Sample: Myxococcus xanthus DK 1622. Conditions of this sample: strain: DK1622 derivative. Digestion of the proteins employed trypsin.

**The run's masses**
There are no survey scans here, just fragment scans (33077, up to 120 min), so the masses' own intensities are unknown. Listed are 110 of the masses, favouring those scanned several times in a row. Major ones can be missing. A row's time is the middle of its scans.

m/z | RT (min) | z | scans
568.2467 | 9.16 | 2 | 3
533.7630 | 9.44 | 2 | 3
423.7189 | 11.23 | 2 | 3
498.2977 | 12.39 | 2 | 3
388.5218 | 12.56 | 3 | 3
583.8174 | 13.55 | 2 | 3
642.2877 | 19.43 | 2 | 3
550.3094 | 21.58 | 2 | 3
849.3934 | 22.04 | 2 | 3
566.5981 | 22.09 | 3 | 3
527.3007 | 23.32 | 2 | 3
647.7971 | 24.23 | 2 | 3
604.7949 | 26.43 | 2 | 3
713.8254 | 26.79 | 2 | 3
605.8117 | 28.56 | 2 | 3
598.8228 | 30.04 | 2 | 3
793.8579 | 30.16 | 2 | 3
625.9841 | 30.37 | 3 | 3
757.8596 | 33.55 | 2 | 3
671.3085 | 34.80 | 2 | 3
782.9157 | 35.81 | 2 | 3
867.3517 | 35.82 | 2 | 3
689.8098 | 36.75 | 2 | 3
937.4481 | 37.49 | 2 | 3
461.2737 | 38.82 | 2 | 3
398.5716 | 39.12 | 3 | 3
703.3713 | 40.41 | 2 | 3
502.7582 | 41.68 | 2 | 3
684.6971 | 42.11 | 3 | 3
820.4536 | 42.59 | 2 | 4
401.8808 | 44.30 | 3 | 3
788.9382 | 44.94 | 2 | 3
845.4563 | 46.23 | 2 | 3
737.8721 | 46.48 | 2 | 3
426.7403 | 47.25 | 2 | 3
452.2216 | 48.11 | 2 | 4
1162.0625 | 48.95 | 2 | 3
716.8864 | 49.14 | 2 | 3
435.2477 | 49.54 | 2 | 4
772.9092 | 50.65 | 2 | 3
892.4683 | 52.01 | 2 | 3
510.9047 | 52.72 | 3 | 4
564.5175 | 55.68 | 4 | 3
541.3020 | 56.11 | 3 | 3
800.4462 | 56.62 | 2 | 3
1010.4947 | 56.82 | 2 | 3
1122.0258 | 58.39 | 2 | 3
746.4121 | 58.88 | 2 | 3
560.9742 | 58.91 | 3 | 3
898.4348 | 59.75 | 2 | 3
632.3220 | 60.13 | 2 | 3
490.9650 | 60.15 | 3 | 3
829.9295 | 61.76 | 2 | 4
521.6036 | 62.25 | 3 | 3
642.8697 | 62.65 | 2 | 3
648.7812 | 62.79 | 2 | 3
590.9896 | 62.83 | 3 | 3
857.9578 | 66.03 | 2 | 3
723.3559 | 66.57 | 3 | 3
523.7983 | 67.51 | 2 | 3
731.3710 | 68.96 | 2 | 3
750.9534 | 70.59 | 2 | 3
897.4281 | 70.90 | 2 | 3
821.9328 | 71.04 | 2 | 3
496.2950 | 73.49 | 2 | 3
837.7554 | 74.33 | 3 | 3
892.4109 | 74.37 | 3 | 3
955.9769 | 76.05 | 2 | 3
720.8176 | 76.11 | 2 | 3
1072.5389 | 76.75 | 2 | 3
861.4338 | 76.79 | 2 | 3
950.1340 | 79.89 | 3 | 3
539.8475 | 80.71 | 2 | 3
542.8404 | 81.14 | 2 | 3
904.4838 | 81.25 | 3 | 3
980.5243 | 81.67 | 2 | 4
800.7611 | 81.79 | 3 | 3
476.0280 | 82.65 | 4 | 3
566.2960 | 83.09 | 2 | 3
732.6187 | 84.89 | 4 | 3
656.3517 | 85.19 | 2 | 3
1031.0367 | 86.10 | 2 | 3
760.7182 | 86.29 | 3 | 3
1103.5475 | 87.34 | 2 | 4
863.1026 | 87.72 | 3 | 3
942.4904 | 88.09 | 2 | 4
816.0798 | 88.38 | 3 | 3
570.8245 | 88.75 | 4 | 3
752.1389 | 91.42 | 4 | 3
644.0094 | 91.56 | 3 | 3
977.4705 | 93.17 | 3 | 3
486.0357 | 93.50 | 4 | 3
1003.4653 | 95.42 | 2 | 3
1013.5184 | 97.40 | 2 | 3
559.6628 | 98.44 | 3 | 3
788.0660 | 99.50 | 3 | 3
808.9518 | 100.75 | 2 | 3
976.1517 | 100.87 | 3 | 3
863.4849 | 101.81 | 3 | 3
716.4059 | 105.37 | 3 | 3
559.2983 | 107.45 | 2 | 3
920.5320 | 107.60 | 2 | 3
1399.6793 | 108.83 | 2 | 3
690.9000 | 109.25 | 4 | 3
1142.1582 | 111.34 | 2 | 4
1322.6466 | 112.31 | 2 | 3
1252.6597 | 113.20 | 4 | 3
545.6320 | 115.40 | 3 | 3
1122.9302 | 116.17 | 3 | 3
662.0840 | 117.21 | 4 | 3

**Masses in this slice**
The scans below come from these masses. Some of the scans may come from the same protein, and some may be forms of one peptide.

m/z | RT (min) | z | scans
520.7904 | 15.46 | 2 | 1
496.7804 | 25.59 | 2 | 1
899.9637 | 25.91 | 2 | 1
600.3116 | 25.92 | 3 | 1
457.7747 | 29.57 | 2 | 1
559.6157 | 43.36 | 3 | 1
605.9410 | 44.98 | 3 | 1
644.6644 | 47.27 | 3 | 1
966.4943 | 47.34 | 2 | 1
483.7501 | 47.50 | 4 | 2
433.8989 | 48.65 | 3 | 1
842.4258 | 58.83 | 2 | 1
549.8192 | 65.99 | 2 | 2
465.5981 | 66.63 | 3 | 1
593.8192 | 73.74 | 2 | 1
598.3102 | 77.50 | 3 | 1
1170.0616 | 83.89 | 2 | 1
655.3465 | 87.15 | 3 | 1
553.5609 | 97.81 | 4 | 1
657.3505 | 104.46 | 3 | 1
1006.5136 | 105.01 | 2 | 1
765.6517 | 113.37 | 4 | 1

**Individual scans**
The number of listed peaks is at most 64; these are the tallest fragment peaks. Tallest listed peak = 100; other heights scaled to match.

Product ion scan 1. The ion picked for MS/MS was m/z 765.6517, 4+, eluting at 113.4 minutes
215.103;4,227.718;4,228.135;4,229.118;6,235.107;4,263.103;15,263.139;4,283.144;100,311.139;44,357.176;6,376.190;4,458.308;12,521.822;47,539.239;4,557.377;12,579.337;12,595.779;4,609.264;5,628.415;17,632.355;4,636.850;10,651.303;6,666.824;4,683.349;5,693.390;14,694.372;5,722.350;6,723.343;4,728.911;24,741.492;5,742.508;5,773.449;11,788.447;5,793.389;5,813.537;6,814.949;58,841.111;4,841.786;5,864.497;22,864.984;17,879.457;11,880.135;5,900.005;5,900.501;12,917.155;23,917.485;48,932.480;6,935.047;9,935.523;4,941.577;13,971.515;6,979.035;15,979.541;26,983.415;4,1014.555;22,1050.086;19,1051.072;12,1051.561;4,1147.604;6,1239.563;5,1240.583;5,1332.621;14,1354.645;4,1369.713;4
Ions assigned:
- y7, 773.449
- y9++, 521.822
- y10++, 579.337
- y11++, 636.850
- y12++, 693.390
- y13++, 728.911
- y15++, 814.949
- y16++, 864.497
- y17++, 900.005
- y18++, 935.523
- y19++, 979.035
- y20++, 1014.555
- y21++, 1050.086
- y25+++, 841.111
- y26+++, 879.457
- y27+++, 917.155
- y28+++, 971.515
- b2, 311.139
- b11++, 595.779
- b13, 1332.621
- b13++, 666.824
- b16-H2O++, 793.389
- a2, 283.144
- DV internal, 215.103
- LD internal, 229.118
- y27+++ M+1, 917.485
- y19++ M+1, 979.541
Call: FYLDVEGHAASAAVTAALDDIRPLTSSLR
Estimated probability: 0.99
Could also be: none found

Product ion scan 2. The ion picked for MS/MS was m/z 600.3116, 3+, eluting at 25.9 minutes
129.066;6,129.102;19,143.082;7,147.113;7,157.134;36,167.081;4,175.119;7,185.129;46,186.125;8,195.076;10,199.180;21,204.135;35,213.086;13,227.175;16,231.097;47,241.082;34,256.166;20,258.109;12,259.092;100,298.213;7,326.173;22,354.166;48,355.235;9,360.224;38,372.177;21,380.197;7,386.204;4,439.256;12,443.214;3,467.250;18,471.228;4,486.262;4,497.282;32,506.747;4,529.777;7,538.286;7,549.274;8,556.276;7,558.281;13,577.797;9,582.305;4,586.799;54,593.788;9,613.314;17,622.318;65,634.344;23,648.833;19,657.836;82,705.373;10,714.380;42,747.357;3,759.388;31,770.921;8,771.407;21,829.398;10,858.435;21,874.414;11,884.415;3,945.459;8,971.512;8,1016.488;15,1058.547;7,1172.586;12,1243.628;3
Ions assigned:
- y1, 147.113
- y2, 204.135
- y4, 360.224
- y5, 497.282
- y6, 634.344
- y7, 771.407
- y7++, 386.204
- y8, 858.435
- y9, 971.512
- y9++, 486.262
- y10, 1058.547
- y10++, 529.777
- y11++, 558.281
- y12, 1172.586
- y12++, 586.799
- y13, 1243.628
- y13++, 622.318
- y14++, 657.836
- y15++, 714.380
- y16++, 770.921
- b2, 259.092
- b3, 372.177
- y1-H2O, 129.102
- y2-H2O, 186.125
- y12-H2O++, 577.797
- y13-H2O++, 613.314
- y14-H2O++, 648.833
- y15-H2O++, 705.373
- b2-H2O, 241.082
- b3-H2O, 354.166
- b4-H2O, 467.250
- b5-H2O, 538.286
- a2, 231.097
- AG internal, 129.066
- AA internal, 143.082
- IL-CO internal, 199.180
- IL internal, 227.175
- ILA internal, 298.213
Call: EEILAAGGSLSHHHGVGK
Estimated probability: 0.99
Could also be: none found
Further peaks fit a co-eluting peptide: ALAADPEASEVK, 2+, precursor 600.81. Ions: b2 185.129, b3 256.166, y7 759.388, y8 874.414, y10 1016.488

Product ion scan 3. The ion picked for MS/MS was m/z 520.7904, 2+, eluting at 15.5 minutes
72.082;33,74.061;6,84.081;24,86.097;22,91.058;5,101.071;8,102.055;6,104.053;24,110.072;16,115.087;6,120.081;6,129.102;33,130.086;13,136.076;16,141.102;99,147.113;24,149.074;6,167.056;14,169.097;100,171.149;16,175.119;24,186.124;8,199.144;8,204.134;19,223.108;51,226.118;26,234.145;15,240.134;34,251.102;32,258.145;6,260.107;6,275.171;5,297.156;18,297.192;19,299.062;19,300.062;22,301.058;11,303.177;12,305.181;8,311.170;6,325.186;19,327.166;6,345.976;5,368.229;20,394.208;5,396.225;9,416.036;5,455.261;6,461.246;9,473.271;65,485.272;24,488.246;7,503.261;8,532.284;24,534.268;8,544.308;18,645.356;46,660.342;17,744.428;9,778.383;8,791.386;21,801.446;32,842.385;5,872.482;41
Ions assigned:
- y1, 147.113
- y2, 234.145
- y3, 305.181
- y5, 473.271
- y6, 544.308
- y7, 645.356
- y8, 744.428
- y9, 801.446
- y10, 872.482
- y11++, 485.272
- b2, 169.097
- b3, 240.134
- b4, 297.156
- b5, 396.225
- y1-H2O, 129.102
- y1-NH3, 130.086
- y5-H2O, 455.261
- a2, 141.102
- a5, 368.229
- PAG internal, 226.118
- GVT internal, 258.145
- APAA internal, 311.170
- PAGV internal, 325.186
- PAAS internal, 327.166
- immonium V, 72.082
- immonium T, 74.061
- immonium K-NH3, 84.081
Call: APAGVTAPAASK
Estimated probability: 0.99
Could also be: none found
Further peaks fit a co-eluting peptide: SYMQAANTR, 2+, precursor 521.24. Ions: y1 175.119, b2 251.102, y4 461.246, y5 532.284, y6 660.342, y7 791.386

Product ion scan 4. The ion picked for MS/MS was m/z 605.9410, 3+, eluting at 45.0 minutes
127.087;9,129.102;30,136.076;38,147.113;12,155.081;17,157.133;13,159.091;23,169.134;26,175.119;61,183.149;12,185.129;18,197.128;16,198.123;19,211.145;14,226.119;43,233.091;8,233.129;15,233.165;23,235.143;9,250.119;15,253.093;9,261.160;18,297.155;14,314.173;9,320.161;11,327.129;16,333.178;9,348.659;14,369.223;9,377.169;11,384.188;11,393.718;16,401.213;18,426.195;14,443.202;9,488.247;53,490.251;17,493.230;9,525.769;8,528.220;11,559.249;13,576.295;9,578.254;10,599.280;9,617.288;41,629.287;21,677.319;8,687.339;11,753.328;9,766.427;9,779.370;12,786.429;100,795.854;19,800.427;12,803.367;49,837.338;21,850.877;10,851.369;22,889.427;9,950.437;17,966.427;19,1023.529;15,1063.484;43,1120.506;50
Ions assigned:
- y1, 175.119
- y3, 401.213
- y4, 488.247
- y5, 617.288
- y6, 803.367
- y7, 966.427
- y8, 1063.484
- y9, 1120.506
- y10++, 629.287
- y13++, 795.854
- b2, 226.119
- b3, 297.155
- b5, 559.249
- b6++, 348.659
- b7, 753.328
- b7++, 377.169
- y3-NH3, 384.188
- y5-H2O, 599.280
- y14-H2O++, 850.877
- y14-NH3++, 851.369
- a2, 198.123
- GP-CO internal, 127.087
- GP internal, 155.081
- DH internal, 253.093
- immonium Y, 136.076
- immonium W, 159.091
Call: PQAFDHGPYWESPER
Estimated probability: 0.90
Could also be: none found

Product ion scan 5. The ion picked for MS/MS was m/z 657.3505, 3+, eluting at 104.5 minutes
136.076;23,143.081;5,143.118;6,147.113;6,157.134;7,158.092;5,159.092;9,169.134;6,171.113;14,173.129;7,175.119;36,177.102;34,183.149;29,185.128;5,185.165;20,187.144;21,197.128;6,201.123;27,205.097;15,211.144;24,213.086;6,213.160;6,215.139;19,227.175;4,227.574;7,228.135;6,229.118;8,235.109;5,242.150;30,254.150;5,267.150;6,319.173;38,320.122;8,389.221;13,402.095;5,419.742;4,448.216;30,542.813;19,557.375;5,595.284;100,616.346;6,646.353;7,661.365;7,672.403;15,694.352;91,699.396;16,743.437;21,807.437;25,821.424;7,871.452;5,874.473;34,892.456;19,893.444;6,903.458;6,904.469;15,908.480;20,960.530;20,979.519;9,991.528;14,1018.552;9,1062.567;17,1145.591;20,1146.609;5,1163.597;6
Ions assigned:
- y1, 175.119
- y3, 319.173
- y4, 448.216
- y5, 595.284
- y6, 694.352
- y7, 807.437
- y8, 908.480
- y9, 979.519
- b2, 205.097
- b3, 320.122
- b7, 821.424
- b8, 892.456
- b9, 991.528
- b10, 1062.567
- y1-NH3, 158.092
- y16-H2O++, 874.473
- b11-H2O, 1145.591
- a2, 177.102
- AV-CO internal, 143.118
- LA-CO internal, 157.134
- AV internal, 171.113
- LA internal, 185.128
- LV-CO internal, 185.165
- TL-CO internal, 187.144
- TL-H2O internal, 197.128
- DP internal, 213.086
- LV internal, 213.160
- TL internal, 215.139
- AVA internal, 242.150
- PYK internal, 389.221
- immonium Y, 136.076
Call: GFDPYKLAVATLVFEGSR
Estimated probability: 0.99
Could also be: none found

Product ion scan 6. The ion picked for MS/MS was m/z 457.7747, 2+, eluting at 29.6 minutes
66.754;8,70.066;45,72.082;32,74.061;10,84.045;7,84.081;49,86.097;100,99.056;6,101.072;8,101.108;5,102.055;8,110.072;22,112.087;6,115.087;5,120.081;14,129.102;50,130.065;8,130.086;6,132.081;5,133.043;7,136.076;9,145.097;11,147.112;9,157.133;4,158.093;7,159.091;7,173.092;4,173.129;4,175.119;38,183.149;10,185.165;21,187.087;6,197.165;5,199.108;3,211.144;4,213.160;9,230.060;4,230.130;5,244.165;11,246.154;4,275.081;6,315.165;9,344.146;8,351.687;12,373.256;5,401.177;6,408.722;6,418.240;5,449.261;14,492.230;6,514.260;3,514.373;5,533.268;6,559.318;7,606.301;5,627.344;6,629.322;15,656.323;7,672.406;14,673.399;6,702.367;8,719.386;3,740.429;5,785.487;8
Ions assigned:
- y1, 175.119
- y4, 514.373
- b3, 401.177
- b4, 514.260
- b5, 627.344
- b6, 740.429
- y1-NH3, 158.093
- parent-NH3++, 449.261
- immonium E-H2O, 84.045
- immonium L/I, 86.097
- immonium E, 102.055
- immonium R-NH3, 112.087
Call: REDLLLR
Estimated probability: 0.90
Could also be: none found
Further peaks fit a co-eluting peptide: KLIADVVR, 2+, precursor 457.30. Ions: y3 373.256, y5 559.318, y6 672.406, y7 785.487

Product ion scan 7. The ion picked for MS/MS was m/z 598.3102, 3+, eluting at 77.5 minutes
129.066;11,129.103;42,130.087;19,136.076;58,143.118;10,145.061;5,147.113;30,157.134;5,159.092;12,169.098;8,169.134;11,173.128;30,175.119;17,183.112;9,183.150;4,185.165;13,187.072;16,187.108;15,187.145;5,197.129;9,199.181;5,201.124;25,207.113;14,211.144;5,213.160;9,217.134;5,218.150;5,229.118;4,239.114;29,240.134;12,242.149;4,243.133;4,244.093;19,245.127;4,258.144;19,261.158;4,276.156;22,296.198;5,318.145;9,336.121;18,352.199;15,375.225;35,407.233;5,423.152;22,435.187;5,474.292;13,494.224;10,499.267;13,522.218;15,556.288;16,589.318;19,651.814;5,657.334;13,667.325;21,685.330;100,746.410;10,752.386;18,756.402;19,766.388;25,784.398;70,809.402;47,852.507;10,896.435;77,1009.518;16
Ions assigned:
- y1, 147.113
- y2, 276.156
- y3, 375.225
- y4, 474.292
- y5, 589.318
- y6, 752.386
- y7, 809.402
- y8, 896.435
- y9, 1009.518
- b2, 239.114
- b3, 352.199
- b4, 499.267
- b5, 556.288
- b6, 685.330
- b7, 784.398
- y1-H2O, 129.103
- y1-NH3, 130.087
- y2-H2O, 258.144
- b6-H2O, 667.325
- b7-H2O, 766.388
- a6, 657.334
- a7, 756.402
- SG internal, 145.061
- LS-CO internal, 173.128
- LS-H2O internal, 183.112
- VL-CO internal, 185.165
- GE internal, 187.072
- LS internal, 201.124
- VL internal, 213.160
- EV internal, 229.118
- IF internal, 261.158
- GYD internal, 336.121
- SGYD internal, 423.152
- GYDV internal, 435.187
- immonium Y, 136.076
Call: HTIFGEVLSGYDVVEK
Estimated probability: 0.99
Could also be: none found

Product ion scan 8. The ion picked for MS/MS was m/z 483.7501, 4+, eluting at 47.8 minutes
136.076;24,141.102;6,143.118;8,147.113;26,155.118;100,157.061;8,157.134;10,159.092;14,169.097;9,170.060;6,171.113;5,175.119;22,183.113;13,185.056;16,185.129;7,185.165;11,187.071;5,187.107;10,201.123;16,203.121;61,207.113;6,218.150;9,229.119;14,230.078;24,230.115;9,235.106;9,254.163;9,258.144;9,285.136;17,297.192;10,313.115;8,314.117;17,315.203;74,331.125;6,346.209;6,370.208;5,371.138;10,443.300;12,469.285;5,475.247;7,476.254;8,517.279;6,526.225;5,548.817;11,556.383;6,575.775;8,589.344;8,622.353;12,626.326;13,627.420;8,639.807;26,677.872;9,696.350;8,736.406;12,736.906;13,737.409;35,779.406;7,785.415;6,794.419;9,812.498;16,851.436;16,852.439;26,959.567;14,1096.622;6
Ions assigned:
- y1, 147.113
- y2, 218.150
- y3, 315.203
- y4, 443.300
- y5, 556.383
- y6, 627.420
- y8, 812.498
- y9, 959.567
- y10, 1096.622
- y10++, 548.817
- y11++, 622.353
- y13++, 736.906
- y15++, 851.436
- y2-NH3, 201.123
- y3-H2O, 297.192
- y12-NH3++, 677.872
- y14-NH3++, 785.415
- a2, 203.121
- DNT-H2O internal, 313.115
- DNT internal, 331.125
- GQAL internal, 370.208
Call: VMDNTQFHFGQALKPAK
Estimated probability: 0.99
Could also be: none found

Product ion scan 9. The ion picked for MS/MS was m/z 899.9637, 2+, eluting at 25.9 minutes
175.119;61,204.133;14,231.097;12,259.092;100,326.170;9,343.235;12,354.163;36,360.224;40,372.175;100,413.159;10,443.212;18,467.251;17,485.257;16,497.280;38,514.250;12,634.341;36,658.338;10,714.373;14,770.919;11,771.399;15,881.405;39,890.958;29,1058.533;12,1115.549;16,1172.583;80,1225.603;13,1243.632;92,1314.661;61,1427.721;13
Same neutral mass as scan 2, in a different charge state and at about the same time. Shared peaks include scan 2's y5, y6, y7, y10, y12, y13, y15++ and y16++.
Ions assigned:
- y2, 204.133
- y4, 360.224
- y5, 497.280
- y6, 634.341
- y7, 771.399
- y10, 1058.533
- y11, 1115.549
- y12, 1172.583
- y13, 1243.632
- y14, 1314.661
- y15++, 714.373
- y16++, 770.919
- b2, 259.092
- b3, 372.175
- b4, 485.257
- y13-H2O, 1225.603
- b3-H2O, 354.163
- b4-H2O, 467.251
- a2, 231.097
- parent-H2O++, 890.958
Call: EEILAAGGSLSHHHGVGK
Estimated probability: 0.99
Could also be: none found

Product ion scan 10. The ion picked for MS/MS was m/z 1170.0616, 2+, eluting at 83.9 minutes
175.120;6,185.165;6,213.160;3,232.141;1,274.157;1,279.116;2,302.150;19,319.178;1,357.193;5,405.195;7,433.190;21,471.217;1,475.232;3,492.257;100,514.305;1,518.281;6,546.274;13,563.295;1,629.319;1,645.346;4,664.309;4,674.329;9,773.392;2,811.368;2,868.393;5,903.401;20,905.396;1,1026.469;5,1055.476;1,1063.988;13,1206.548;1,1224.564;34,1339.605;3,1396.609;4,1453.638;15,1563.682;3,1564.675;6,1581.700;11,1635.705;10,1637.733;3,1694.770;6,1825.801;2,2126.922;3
Ions assigned:
- y1, 175.120
- y4, 492.257
- y6, 664.309
- y7, 811.368
- y8, 868.393
- y10, 1026.469
- y12, 1224.564
- y13, 1339.605
- y14, 1396.609
- y15, 1453.638
- y16, 1581.700
- y17, 1694.770
- y18, 1825.801
- y21++, 1063.988
- b2, 213.160
- b5, 514.305
- b6, 645.346
- y4-NH3, 475.232
- y12-H2O, 1206.548
- y16-H2O, 1563.682
- y16-NH3, 1564.675
- y21-NH3++, 1055.476
- a2, 185.165
- FM internal, 279.116
- PGF internal, 302.150
- PGFM internal, 433.190
- PGFMI internal, 546.274
Call: VIPGFMIQGGDPTGTGFGDPGYR
Estimated probability: 0.99
Could also be: none found

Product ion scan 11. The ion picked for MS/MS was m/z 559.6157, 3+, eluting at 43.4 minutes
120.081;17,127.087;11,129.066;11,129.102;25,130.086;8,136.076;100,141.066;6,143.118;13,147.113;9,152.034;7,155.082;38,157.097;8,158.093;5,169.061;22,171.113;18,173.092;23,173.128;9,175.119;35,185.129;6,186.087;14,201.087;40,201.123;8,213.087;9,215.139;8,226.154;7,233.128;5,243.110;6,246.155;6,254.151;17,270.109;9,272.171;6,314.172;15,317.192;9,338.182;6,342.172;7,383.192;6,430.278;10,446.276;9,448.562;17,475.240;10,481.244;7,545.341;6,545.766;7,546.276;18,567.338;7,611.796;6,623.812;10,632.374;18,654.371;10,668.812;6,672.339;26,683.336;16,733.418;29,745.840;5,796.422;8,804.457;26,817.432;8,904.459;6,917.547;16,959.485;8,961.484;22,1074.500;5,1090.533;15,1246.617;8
Ions assigned:
- y1, 175.119
- y2, 246.155
- y3, 317.192
- y4, 430.278
- y5, 567.338
- y6, 654.371
- y7, 817.432
- y8, 904.459
- y9, 961.484
- y9++, 481.244
- y10, 1090.533
- y10++, 545.766
- y12, 1246.617
- y12++, 623.812
- y13++, 672.339
- y13+++, 448.562
- b2, 171.113
- y1-NH3, 158.093
- a2, 143.118
- PGV internal, 254.151
- PGVE internal, 383.192
- immonium Y, 136.076
Call: VAYPGVEGSYSHLAAR
Estimated probability: 0.99
Could also be: none found
Further peaks fit a co-eluting peptide: GQGPDFDYLHAHYR, 3+, precursor 559.26. Ions: b2 186.087, b3 243.110, y2 338.182, y3 475.240, y4 546.276, y5 683.336, y6 796.422, y7 959.485

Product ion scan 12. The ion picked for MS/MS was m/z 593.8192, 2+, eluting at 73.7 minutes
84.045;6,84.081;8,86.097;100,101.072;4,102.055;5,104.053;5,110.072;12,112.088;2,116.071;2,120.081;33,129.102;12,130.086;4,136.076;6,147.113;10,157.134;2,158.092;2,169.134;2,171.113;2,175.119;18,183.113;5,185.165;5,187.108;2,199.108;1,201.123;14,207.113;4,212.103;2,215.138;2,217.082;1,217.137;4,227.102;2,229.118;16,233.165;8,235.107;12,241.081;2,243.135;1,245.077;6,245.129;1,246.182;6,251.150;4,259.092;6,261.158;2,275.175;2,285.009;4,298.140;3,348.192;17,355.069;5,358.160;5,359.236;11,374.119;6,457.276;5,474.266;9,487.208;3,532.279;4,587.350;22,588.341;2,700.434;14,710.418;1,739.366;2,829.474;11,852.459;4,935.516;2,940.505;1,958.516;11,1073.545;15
Ions assigned:
- y1, 175.119
- y3, 359.236
- y4, 474.266
- y5, 587.350
- y6, 700.434
- y7, 829.474
- y8, 958.516
- y9, 1073.545
- b2, 229.118
- b3, 358.160
- y1-NH3, 158.092
- y8-H2O, 940.505
- a2, 201.123
- EI-CO internal, 215.138
- DE-CO internal, 217.082
- EE-H2O internal, 241.081
- EI internal, 243.135
- DE internal, 245.077
- EE internal, 259.092
- DEE internal, 374.119
- immonium E-H2O, 84.045
- immonium L/I, 86.097
- immonium E, 102.055
- immonium R-NH3, 112.088
Call: IDEEILDALR
Estimated probability: 0.99
Could also be: none found

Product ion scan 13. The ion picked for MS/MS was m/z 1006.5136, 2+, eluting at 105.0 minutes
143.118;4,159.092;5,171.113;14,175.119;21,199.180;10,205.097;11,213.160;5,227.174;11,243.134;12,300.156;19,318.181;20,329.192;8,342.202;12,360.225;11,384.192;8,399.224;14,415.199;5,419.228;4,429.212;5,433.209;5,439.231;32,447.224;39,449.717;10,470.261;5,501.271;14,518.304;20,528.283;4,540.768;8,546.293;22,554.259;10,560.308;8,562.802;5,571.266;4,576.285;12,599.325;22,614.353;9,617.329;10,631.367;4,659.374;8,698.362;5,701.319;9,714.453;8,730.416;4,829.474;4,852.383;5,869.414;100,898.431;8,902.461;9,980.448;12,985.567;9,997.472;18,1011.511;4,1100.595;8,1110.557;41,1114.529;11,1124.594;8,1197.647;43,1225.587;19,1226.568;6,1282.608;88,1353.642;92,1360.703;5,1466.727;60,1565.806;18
Ions assigned:
- y1, 175.119
- y3, 439.231
- y4, 554.259
- y5, 701.319
- y7, 869.414
- y8, 997.472
- y9, 1110.557
- y10, 1225.587
- y11, 1282.608
- y12, 1353.642
- y13, 1466.727
- y14, 1565.806
- b2, 205.097
- b3, 318.181
- b4, 447.224
- b5, 546.293
- b6, 659.374
- b7, 730.416
- b9, 902.461
- y7-NH3, 852.383
- y8-NH3, 980.448
- b4-H2O, 429.212
- b5-H2O, 528.283
- a4, 419.228
- GL-CO internal, 143.118
- GL internal, 171.113
- VL internal, 213.160
- LE internal, 243.134
- GLE internal, 300.156
- LEV internal, 342.202
- GLEV internal, 399.224
Call: FGLEVLAGDLQPAFDYTR
Estimated probability: 0.99
Could also be: none found

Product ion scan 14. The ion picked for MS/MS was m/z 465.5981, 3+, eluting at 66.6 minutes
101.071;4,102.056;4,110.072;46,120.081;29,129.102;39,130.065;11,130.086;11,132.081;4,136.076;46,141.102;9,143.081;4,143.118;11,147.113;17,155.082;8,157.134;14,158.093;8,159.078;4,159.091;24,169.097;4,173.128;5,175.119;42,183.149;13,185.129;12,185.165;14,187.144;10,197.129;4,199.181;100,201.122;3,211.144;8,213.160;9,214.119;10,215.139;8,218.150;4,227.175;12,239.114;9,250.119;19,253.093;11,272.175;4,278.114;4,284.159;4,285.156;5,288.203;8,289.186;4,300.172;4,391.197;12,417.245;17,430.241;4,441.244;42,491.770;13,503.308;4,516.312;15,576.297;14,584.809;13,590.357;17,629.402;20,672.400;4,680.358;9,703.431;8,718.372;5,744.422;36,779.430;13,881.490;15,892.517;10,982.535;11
Ions assigned:
- y1, 175.119
- y3, 417.245
- y4, 516.312
- y5, 629.402
- y6, 744.422
- y7, 881.490
- y7++, 441.244
- y8, 982.535
- y8++, 491.770
- y9++, 584.809
- b2, 227.175
- y1-NH3, 158.093
- y9-NH3++, 576.297
- a2, 199.181
- LV-CO internal, 185.165
- LV internal, 213.160
- TH internal, 239.114
- HD internal, 253.093
- IW-CO internal, 272.175
- IW internal, 300.172
- immonium E, 102.056
- immonium H, 110.072
- immonium W, 159.091
Call: LIWTHDLVLER
Estimated probability: 0.99
Could also be: none found

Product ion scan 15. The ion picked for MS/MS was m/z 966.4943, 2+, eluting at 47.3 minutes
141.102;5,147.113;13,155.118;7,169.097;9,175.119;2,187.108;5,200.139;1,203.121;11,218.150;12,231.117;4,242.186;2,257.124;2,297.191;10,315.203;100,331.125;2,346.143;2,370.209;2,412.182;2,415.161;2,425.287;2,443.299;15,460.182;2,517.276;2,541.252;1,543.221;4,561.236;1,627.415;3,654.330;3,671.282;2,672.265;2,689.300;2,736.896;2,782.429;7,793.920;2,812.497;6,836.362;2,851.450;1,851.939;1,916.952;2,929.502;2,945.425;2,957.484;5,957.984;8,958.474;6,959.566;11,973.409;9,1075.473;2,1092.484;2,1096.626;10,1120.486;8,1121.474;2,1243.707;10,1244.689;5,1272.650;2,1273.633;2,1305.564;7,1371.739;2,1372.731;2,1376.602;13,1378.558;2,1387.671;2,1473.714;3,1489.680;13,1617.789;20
The same neutral mass as scan 8, at another charge and at about the same time. Shared peaks include that scan's y3, y4, y6, y8, y9, y10, y13++ and y15++.
Ions assigned:
- y1, 147.113
- y2, 218.150
- y3, 315.203
- y4, 443.299
- y6, 627.415
- y8, 812.497
- y9, 959.566
- y10, 1096.626
- y11, 1243.707
- y12, 1371.739
- y13++, 736.896
- y14++, 793.920
- y15++, 851.450
- y16++, 916.952
- b2, 231.117
- b3, 346.143
- b4, 460.182
- b5, 561.236
- b6, 689.300
- b7, 836.362
- b8, 973.409
- b9, 1120.486
- b11, 1305.564
- b12, 1376.602
- b13, 1489.680
- b14, 1617.789
- y2-H2O, 200.139
- y3-H2O, 297.191
- y4-H2O, 425.287
- b5-H2O, 543.221
- b6-H2O, 671.282
- b6-NH3, 672.265
- a2, 203.121
- a8, 945.425
- parent-H2O++, 957.484
- parent-NH3++, 957.984
- PA-CO internal, 141.102
- PA internal, 169.097
- LK internal, 242.186
- GQA internal, 257.124
- DNT internal, 331.125
- GQAL internal, 370.209
- y12 M+1, 1372.731
Call: VMDNTQFHFGQALKPAK
Estimated probability: 0.99
Could also be: none found

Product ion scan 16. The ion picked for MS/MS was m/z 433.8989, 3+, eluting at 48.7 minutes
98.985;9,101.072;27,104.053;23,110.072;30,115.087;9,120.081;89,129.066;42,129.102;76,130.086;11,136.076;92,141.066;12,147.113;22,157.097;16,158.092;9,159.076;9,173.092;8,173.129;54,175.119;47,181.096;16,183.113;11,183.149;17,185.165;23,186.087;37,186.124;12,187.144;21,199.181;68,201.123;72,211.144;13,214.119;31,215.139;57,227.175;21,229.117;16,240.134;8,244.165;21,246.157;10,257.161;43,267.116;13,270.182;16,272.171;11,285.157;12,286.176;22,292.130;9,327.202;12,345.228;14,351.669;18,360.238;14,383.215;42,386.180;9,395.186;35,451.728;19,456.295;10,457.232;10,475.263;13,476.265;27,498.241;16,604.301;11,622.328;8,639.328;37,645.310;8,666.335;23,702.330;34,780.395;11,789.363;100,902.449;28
Ions assigned:
- y1, 175.119
- y2, 246.157
- y3, 383.215
- y4, 498.241
- y5, 645.310
- y6, 702.330
- y6++, 351.669
- y7, 789.363
- y7++, 395.186
- y8, 902.449
- y8++, 451.728
- b2, 129.066
- b3, 186.087
- b4, 285.157
- y7-H2O++, 386.180
- a2, 101.072
- a3, 158.092
- a4, 257.161
- GGV internal, 214.119
- GVL internal, 270.182
- SGF internal, 292.130
- GGVL internal, 327.202
- immonium H, 110.072
- immonium F, 120.081
Call: AGGVLLSGFDHAR
Estimated probability: 0.99
Could also be: none found

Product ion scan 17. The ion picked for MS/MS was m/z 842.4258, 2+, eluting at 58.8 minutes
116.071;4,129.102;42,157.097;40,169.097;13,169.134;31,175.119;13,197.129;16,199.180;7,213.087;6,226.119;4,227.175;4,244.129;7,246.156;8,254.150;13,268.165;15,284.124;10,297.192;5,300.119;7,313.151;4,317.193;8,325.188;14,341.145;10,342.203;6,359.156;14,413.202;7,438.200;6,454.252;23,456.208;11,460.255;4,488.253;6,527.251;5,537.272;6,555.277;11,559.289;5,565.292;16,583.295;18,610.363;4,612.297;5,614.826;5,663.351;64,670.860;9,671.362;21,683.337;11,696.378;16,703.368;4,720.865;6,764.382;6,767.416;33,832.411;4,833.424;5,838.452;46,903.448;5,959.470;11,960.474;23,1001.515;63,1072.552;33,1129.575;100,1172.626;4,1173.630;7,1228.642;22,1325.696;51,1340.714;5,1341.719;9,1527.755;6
Ions assigned:
- y1, 175.119
- y2, 246.156
- y3, 317.193
- y4, 454.252
- y5, 583.295
- y6, 696.378
- y7, 767.416
- y8, 838.452
- y9, 1001.515
- y10, 1072.552
- y11, 1129.575
- y11++, 565.292
- y12, 1228.642
- y12++, 614.826
- y13, 1325.696
- y13++, 663.351
- y14++, 720.865
- y15, 1527.755
- y15++, 764.382
- b2, 157.097
- b3, 244.129
- b4, 359.156
- b5, 456.208
- b6, 555.277
- b7, 612.297
- b8, 683.337
- b3-H2O, 226.119
- b4-H2O, 341.145
- b5-H2O, 438.200
- b6-H2O, 537.272
- a2, 129.102
- parent-H2O++, 833.424
- PV-CO internal, 169.134
- PV internal, 197.129
- DP internal, 213.087
- PVG internal, 254.150
- SDP internal, 300.119
- PVGA internal, 325.188
- PVGAY internal, 488.253
- PVGAYA internal, 559.289
Call: GVSDPVGAYAALEHAAR
Estimated probability: 0.99
Could also be: none found

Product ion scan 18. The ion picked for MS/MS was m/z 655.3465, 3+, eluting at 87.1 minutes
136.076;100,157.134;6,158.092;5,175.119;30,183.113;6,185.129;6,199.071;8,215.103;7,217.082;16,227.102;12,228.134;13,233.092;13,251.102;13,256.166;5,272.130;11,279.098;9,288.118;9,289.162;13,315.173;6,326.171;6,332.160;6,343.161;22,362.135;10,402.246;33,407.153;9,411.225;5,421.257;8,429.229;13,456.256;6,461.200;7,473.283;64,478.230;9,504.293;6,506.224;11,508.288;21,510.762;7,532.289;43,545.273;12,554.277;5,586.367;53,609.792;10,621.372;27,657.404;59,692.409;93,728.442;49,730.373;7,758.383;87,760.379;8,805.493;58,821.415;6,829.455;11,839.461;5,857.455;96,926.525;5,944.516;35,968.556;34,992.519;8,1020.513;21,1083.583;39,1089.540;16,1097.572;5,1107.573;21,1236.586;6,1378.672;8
Ions assigned:
- y1, 175.119
- y2, 289.162
- y3, 402.246
- y4, 473.283
- y5, 586.367
- y6, 657.404
- y7, 728.442
- y9, 944.516
- y10, 1107.573
- b4, 532.289
- b5++, 315.173
- b6, 758.383
- b7, 857.455
- b7++, 429.229
- b8, 1020.513
- b8++, 510.762
- b9++, 554.277
- b10, 1236.586
- b12, 1378.672
- y1-NH3, 158.092
- y4-NH3, 456.256
- b9-H2O, 1089.540
- b9-H2O++, 545.273
- b10-H2O++, 609.792
- a4, 504.293
- a7, 829.455
- a8, 992.519
- AL-CO internal, 157.134
- AL internal, 185.129
- SE-H2O internal, 199.071
- SE internal, 217.082
- PE internal, 227.102
- YS-H2O internal, 233.092
- YS internal, 251.102
- AAL internal, 256.166
- SEA internal, 288.118
- PEV internal, 326.171
- immonium Y, 136.076
Call: RDFLPEVYSEAALALNR
Estimated probability: 0.99
Could also be: none found
Further peaks fit a co-eluting peptide: AGVDYIALSFVR, 2+, precursor 655.86. Ions: b3 228.134, b4 343.161, y3 421.257, b5 506.224, y4 508.288, y5 621.372, y6 692.409, y7 805.493, y8 968.556, y9 1083.583

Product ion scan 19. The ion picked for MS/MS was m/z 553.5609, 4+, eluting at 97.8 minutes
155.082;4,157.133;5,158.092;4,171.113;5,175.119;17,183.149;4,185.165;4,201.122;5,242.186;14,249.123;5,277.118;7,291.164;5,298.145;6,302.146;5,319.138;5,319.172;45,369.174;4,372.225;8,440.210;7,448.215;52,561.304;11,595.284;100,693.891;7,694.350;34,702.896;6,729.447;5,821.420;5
Against scan 5, this peptide measures about 241.18 Da heavier. Recurring here: that scan's y1, y3, y4, y5 and y6. Moved by the same mass: that scan's b3 to 561.304 (b5 here).
Ions assigned:
- y1, 175.119
- y3, 319.172
- y4, 448.215
- y5, 595.284
- y5++, 298.145
- y6, 694.350
- b2, 242.186
- b5, 561.304
- b7, 821.420
- b13++, 702.896
- y1-NH3, 158.092
- y3-NH3, 302.146
- b13-H2O++, 693.891
- AV internal, 171.113
- FE-CO internal, 249.123
- FE internal, 277.118
Call: LKGFDPYKLAVATLVFEGSR
Estimated probability: 0.90
Could also be: none found

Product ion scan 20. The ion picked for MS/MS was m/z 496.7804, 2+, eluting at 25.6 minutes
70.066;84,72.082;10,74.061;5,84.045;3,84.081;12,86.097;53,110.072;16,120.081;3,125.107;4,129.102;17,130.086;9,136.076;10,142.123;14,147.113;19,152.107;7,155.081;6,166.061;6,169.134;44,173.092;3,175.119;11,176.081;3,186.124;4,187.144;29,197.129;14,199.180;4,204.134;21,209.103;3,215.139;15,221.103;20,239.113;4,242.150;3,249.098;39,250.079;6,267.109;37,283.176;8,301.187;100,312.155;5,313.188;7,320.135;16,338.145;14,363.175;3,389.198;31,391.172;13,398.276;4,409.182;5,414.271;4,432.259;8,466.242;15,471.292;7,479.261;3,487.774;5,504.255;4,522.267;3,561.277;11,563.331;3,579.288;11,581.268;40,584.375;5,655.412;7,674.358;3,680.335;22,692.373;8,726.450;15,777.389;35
Ions assigned:
- y1, 147.113
- y2, 204.134
- y3, 301.187
- y4, 414.271
- y5, 471.292
- y6, 584.375
- y7, 655.412
- y8, 726.450
- y9++, 432.259
- b2, 267.109
- b3, 338.145
- b4, 409.182
- b5, 522.267
- b6, 579.288
- b7, 692.373
- y1-H2O, 129.102
- y1-NH3, 130.086
- y2-H2O, 186.124
- y3-H2O, 283.176
- b2-H2O, 249.098
- b3-H2O, 320.135
- b4-H2O, 391.172
- b5-H2O, 504.255
- b6-H2O, 561.277
- b7-H2O, 674.358
- a2, 239.113
- parent-H2O++, 487.774
- PG internal, 155.081
- HA internal, 209.103
- ALG internal, 242.150
- AALG internal, 313.188
- immonium P, 70.066
- immonium E-H2O, 84.045
- immonium K-NH3, 84.081
- immonium L/I, 86.097
- immonium H, 110.072
Call: EHAALGLPGK
Estimated probability: 0.99
Could also be: none found
Further peaks fit a co-eluting peptide: LTPVDYQR, 2+, precursor 496.26. Ions: y1 175.119, b2 215.139, y3 466.242, y4 581.268, y5 680.335, y6 777.389

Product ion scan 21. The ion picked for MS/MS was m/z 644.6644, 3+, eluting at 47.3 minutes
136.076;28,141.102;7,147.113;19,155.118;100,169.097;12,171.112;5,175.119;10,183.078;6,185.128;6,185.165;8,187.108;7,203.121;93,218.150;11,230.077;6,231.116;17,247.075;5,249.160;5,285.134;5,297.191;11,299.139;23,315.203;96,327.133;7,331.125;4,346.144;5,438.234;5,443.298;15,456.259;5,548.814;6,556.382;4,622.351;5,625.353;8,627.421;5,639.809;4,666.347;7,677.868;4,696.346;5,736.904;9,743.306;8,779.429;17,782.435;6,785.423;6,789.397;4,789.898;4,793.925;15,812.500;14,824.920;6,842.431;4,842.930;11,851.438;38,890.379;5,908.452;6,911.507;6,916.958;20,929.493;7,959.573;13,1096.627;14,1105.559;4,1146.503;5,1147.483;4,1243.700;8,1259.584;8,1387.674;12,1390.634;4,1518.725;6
The same neutral mass as scan 8, in a different charge state and at about the same time. Shared peaks include scan 8's y6, y8, y9, y10, y10++, y11++, y13++ and y15++.
Ions assigned:
- y1, 147.113
- y2, 218.150
- y3, 315.203
- y4, 443.298
- y5, 556.382
- y6, 627.421
- y8, 812.500
- y9, 959.573
- y10, 1096.627
- y10++, 548.814
- y11, 1243.700
- y11++, 622.351
- y13++, 736.904
- y14++, 793.925
- y15++, 851.438
- y16++, 916.958
- b2, 231.116
- b3, 346.144
- y3-H2O, 297.191
- y12-NH3++, 677.868
- y15-H2O++, 842.431
- y15-NH3++, 842.930
- y16-NH3++, 908.452
- a2, 203.121
- PA-CO internal, 141.102
- PA internal, 169.097
- AL internal, 185.128
- DN internal, 230.077
- MD internal, 247.075
- FH internal, 285.134
- DNT internal, 331.125
Call: VMDNTQFHFGQALKPAK
Estimated probability: 0.99
Could also be: none found

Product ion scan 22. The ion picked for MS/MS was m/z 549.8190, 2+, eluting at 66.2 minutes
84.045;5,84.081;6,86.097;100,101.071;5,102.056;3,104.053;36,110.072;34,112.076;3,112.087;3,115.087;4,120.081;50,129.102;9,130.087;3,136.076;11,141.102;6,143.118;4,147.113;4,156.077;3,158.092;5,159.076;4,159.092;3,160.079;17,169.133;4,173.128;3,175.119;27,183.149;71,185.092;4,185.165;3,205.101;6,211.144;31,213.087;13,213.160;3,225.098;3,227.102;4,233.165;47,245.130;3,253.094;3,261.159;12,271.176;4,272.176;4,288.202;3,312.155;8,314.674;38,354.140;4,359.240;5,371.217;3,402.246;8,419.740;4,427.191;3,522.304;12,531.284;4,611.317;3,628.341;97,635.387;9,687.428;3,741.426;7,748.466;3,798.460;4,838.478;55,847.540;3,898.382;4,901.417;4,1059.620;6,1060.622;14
Ions assigned:
- y1, 175.119
- y3, 402.246
- y4, 531.284
- y5, 628.341
- y5++, 314.674
- y6, 741.426
- y6++, 371.217
- y7, 838.478
- y7++, 419.740
- b2, 261.159
- y1-NH3, 158.092
- y5-NH3, 611.317
- a2, 233.165
- PL-CO internal, 183.149
- PL internal, 211.144
- PE internal, 227.102
- FP internal, 245.130
- immonium E-H2O, 84.045
- immonium L/I, 86.097
- immonium Q, 101.071
- immonium E, 102.056
- immonium R-NH3, 112.087
- immonium F, 120.081
Call: LFPLPEVQR
Estimated probability: 0.99
Could also be: none found
Further peaks fit a co-eluting peptide: MTTDHPDVIIYALR, 3+, precursor 548.95. Ions: y2 288.202, y3 359.240, y4 522.304, y5 635.387, y7 847.540, y9 1059.620

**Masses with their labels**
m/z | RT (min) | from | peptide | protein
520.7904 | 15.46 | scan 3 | APAGVTAPAASK | Peptidyl-prolyl cis-trans isomerase (Q1D5X8)
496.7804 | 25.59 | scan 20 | EHAALGLPGK | Oxidase, FAD binding (Q1DBP5)
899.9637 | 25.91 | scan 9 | EEILAAGGSLSHHHGVGK | Oxidase, FAD binding (Q1DBP5)
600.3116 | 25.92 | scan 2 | EEILAAGGSLSHHHGVGK | Oxidase, FAD binding (Q1DBP5)
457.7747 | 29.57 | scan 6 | REDLLLR | pheA
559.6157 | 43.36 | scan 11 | VAYPGVEGSYSHLAAR | pheA
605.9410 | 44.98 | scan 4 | PQAFDHGPYWESPER | Tryptophan halogenase (Q1DCT1)
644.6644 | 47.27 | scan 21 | VMDNTQFHFGQALKPAK | Oxidase, FAD binding (Q1DBP5)
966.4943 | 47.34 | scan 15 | VMDNTQFHFGQALKPAK | Oxidase, FAD binding (Q1DBP5)
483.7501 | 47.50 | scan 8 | VMDNTQFHFGQALKPAK | Oxidase, FAD binding (Q1DBP5)
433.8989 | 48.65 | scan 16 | AGGVLLSGFDHAR | pheA
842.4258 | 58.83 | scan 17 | GVSDPVGAYAALEHAAR | Oxidase, FAD binding (Q1DBP5)
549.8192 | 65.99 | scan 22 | LFPLPEVQR | Oxidase, FAD binding (Q1DBP5)
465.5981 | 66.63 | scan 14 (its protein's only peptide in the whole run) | LIWTHDLVLER | Novel STAND NTPase 3 domain-containing protein (Q1DB21) (rests on one peptide)
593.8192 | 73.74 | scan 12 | IDEEILDALR | pheA
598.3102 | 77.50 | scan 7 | HTIFGEVLSGYDVVEK | Peptidyl-prolyl cis-trans isomerase (Q1D5X8)
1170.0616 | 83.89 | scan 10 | VIPGFMIQGGDPTGTGFGDPGYR | Peptidyl-prolyl cis-trans isomerase (Q1D5X8)
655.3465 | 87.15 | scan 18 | RDFLPEVYSEAALALNR | Oxidase, FAD binding (Q1DBP5)
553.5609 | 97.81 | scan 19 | LKGFDPYKLAVATLVFEGSR | Oxidase, FAD binding (Q1DBP5)
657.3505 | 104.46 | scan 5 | GFDPYKLAVATLVFEGSR | Oxidase, FAD binding (Q1DBP5)
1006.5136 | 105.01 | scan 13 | FGLEVLAGDLQPAFDYTR | pheA
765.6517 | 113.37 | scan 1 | FYLDVEGHAASAAVTAALDDIRPLTSSLR | pheA

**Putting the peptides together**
- Scans 1, 6, 11, 12, 13 and 16: 6 peptides of Bifunctional chorismate mutase/prephenate dehydratase (pheA, Q1D7F3). These scans cover residues 17-26, 51-57, 102-117, 124-136, 258-275 and 338-366 of its 379 residues.
- Scans 2, 5, 8, 9, 15, 17, 18, 19, 20, 21 and 22: 8 peptides of Oxidase, FAD binding (MXAN_1676, Q1DBP5). These scans cover residues 340-348, 379-395, 414-433, 510-519, 546-580 and 583-599 of its 631 residues.
- Scans 3, 7 and 10: 3 peptides of Peptidyl-prolyl cis-trans isomerase (MXAN_3763, Q1D5X8). These scans cover residues 131-153, 198-213 and 240-251 of its 268 residues.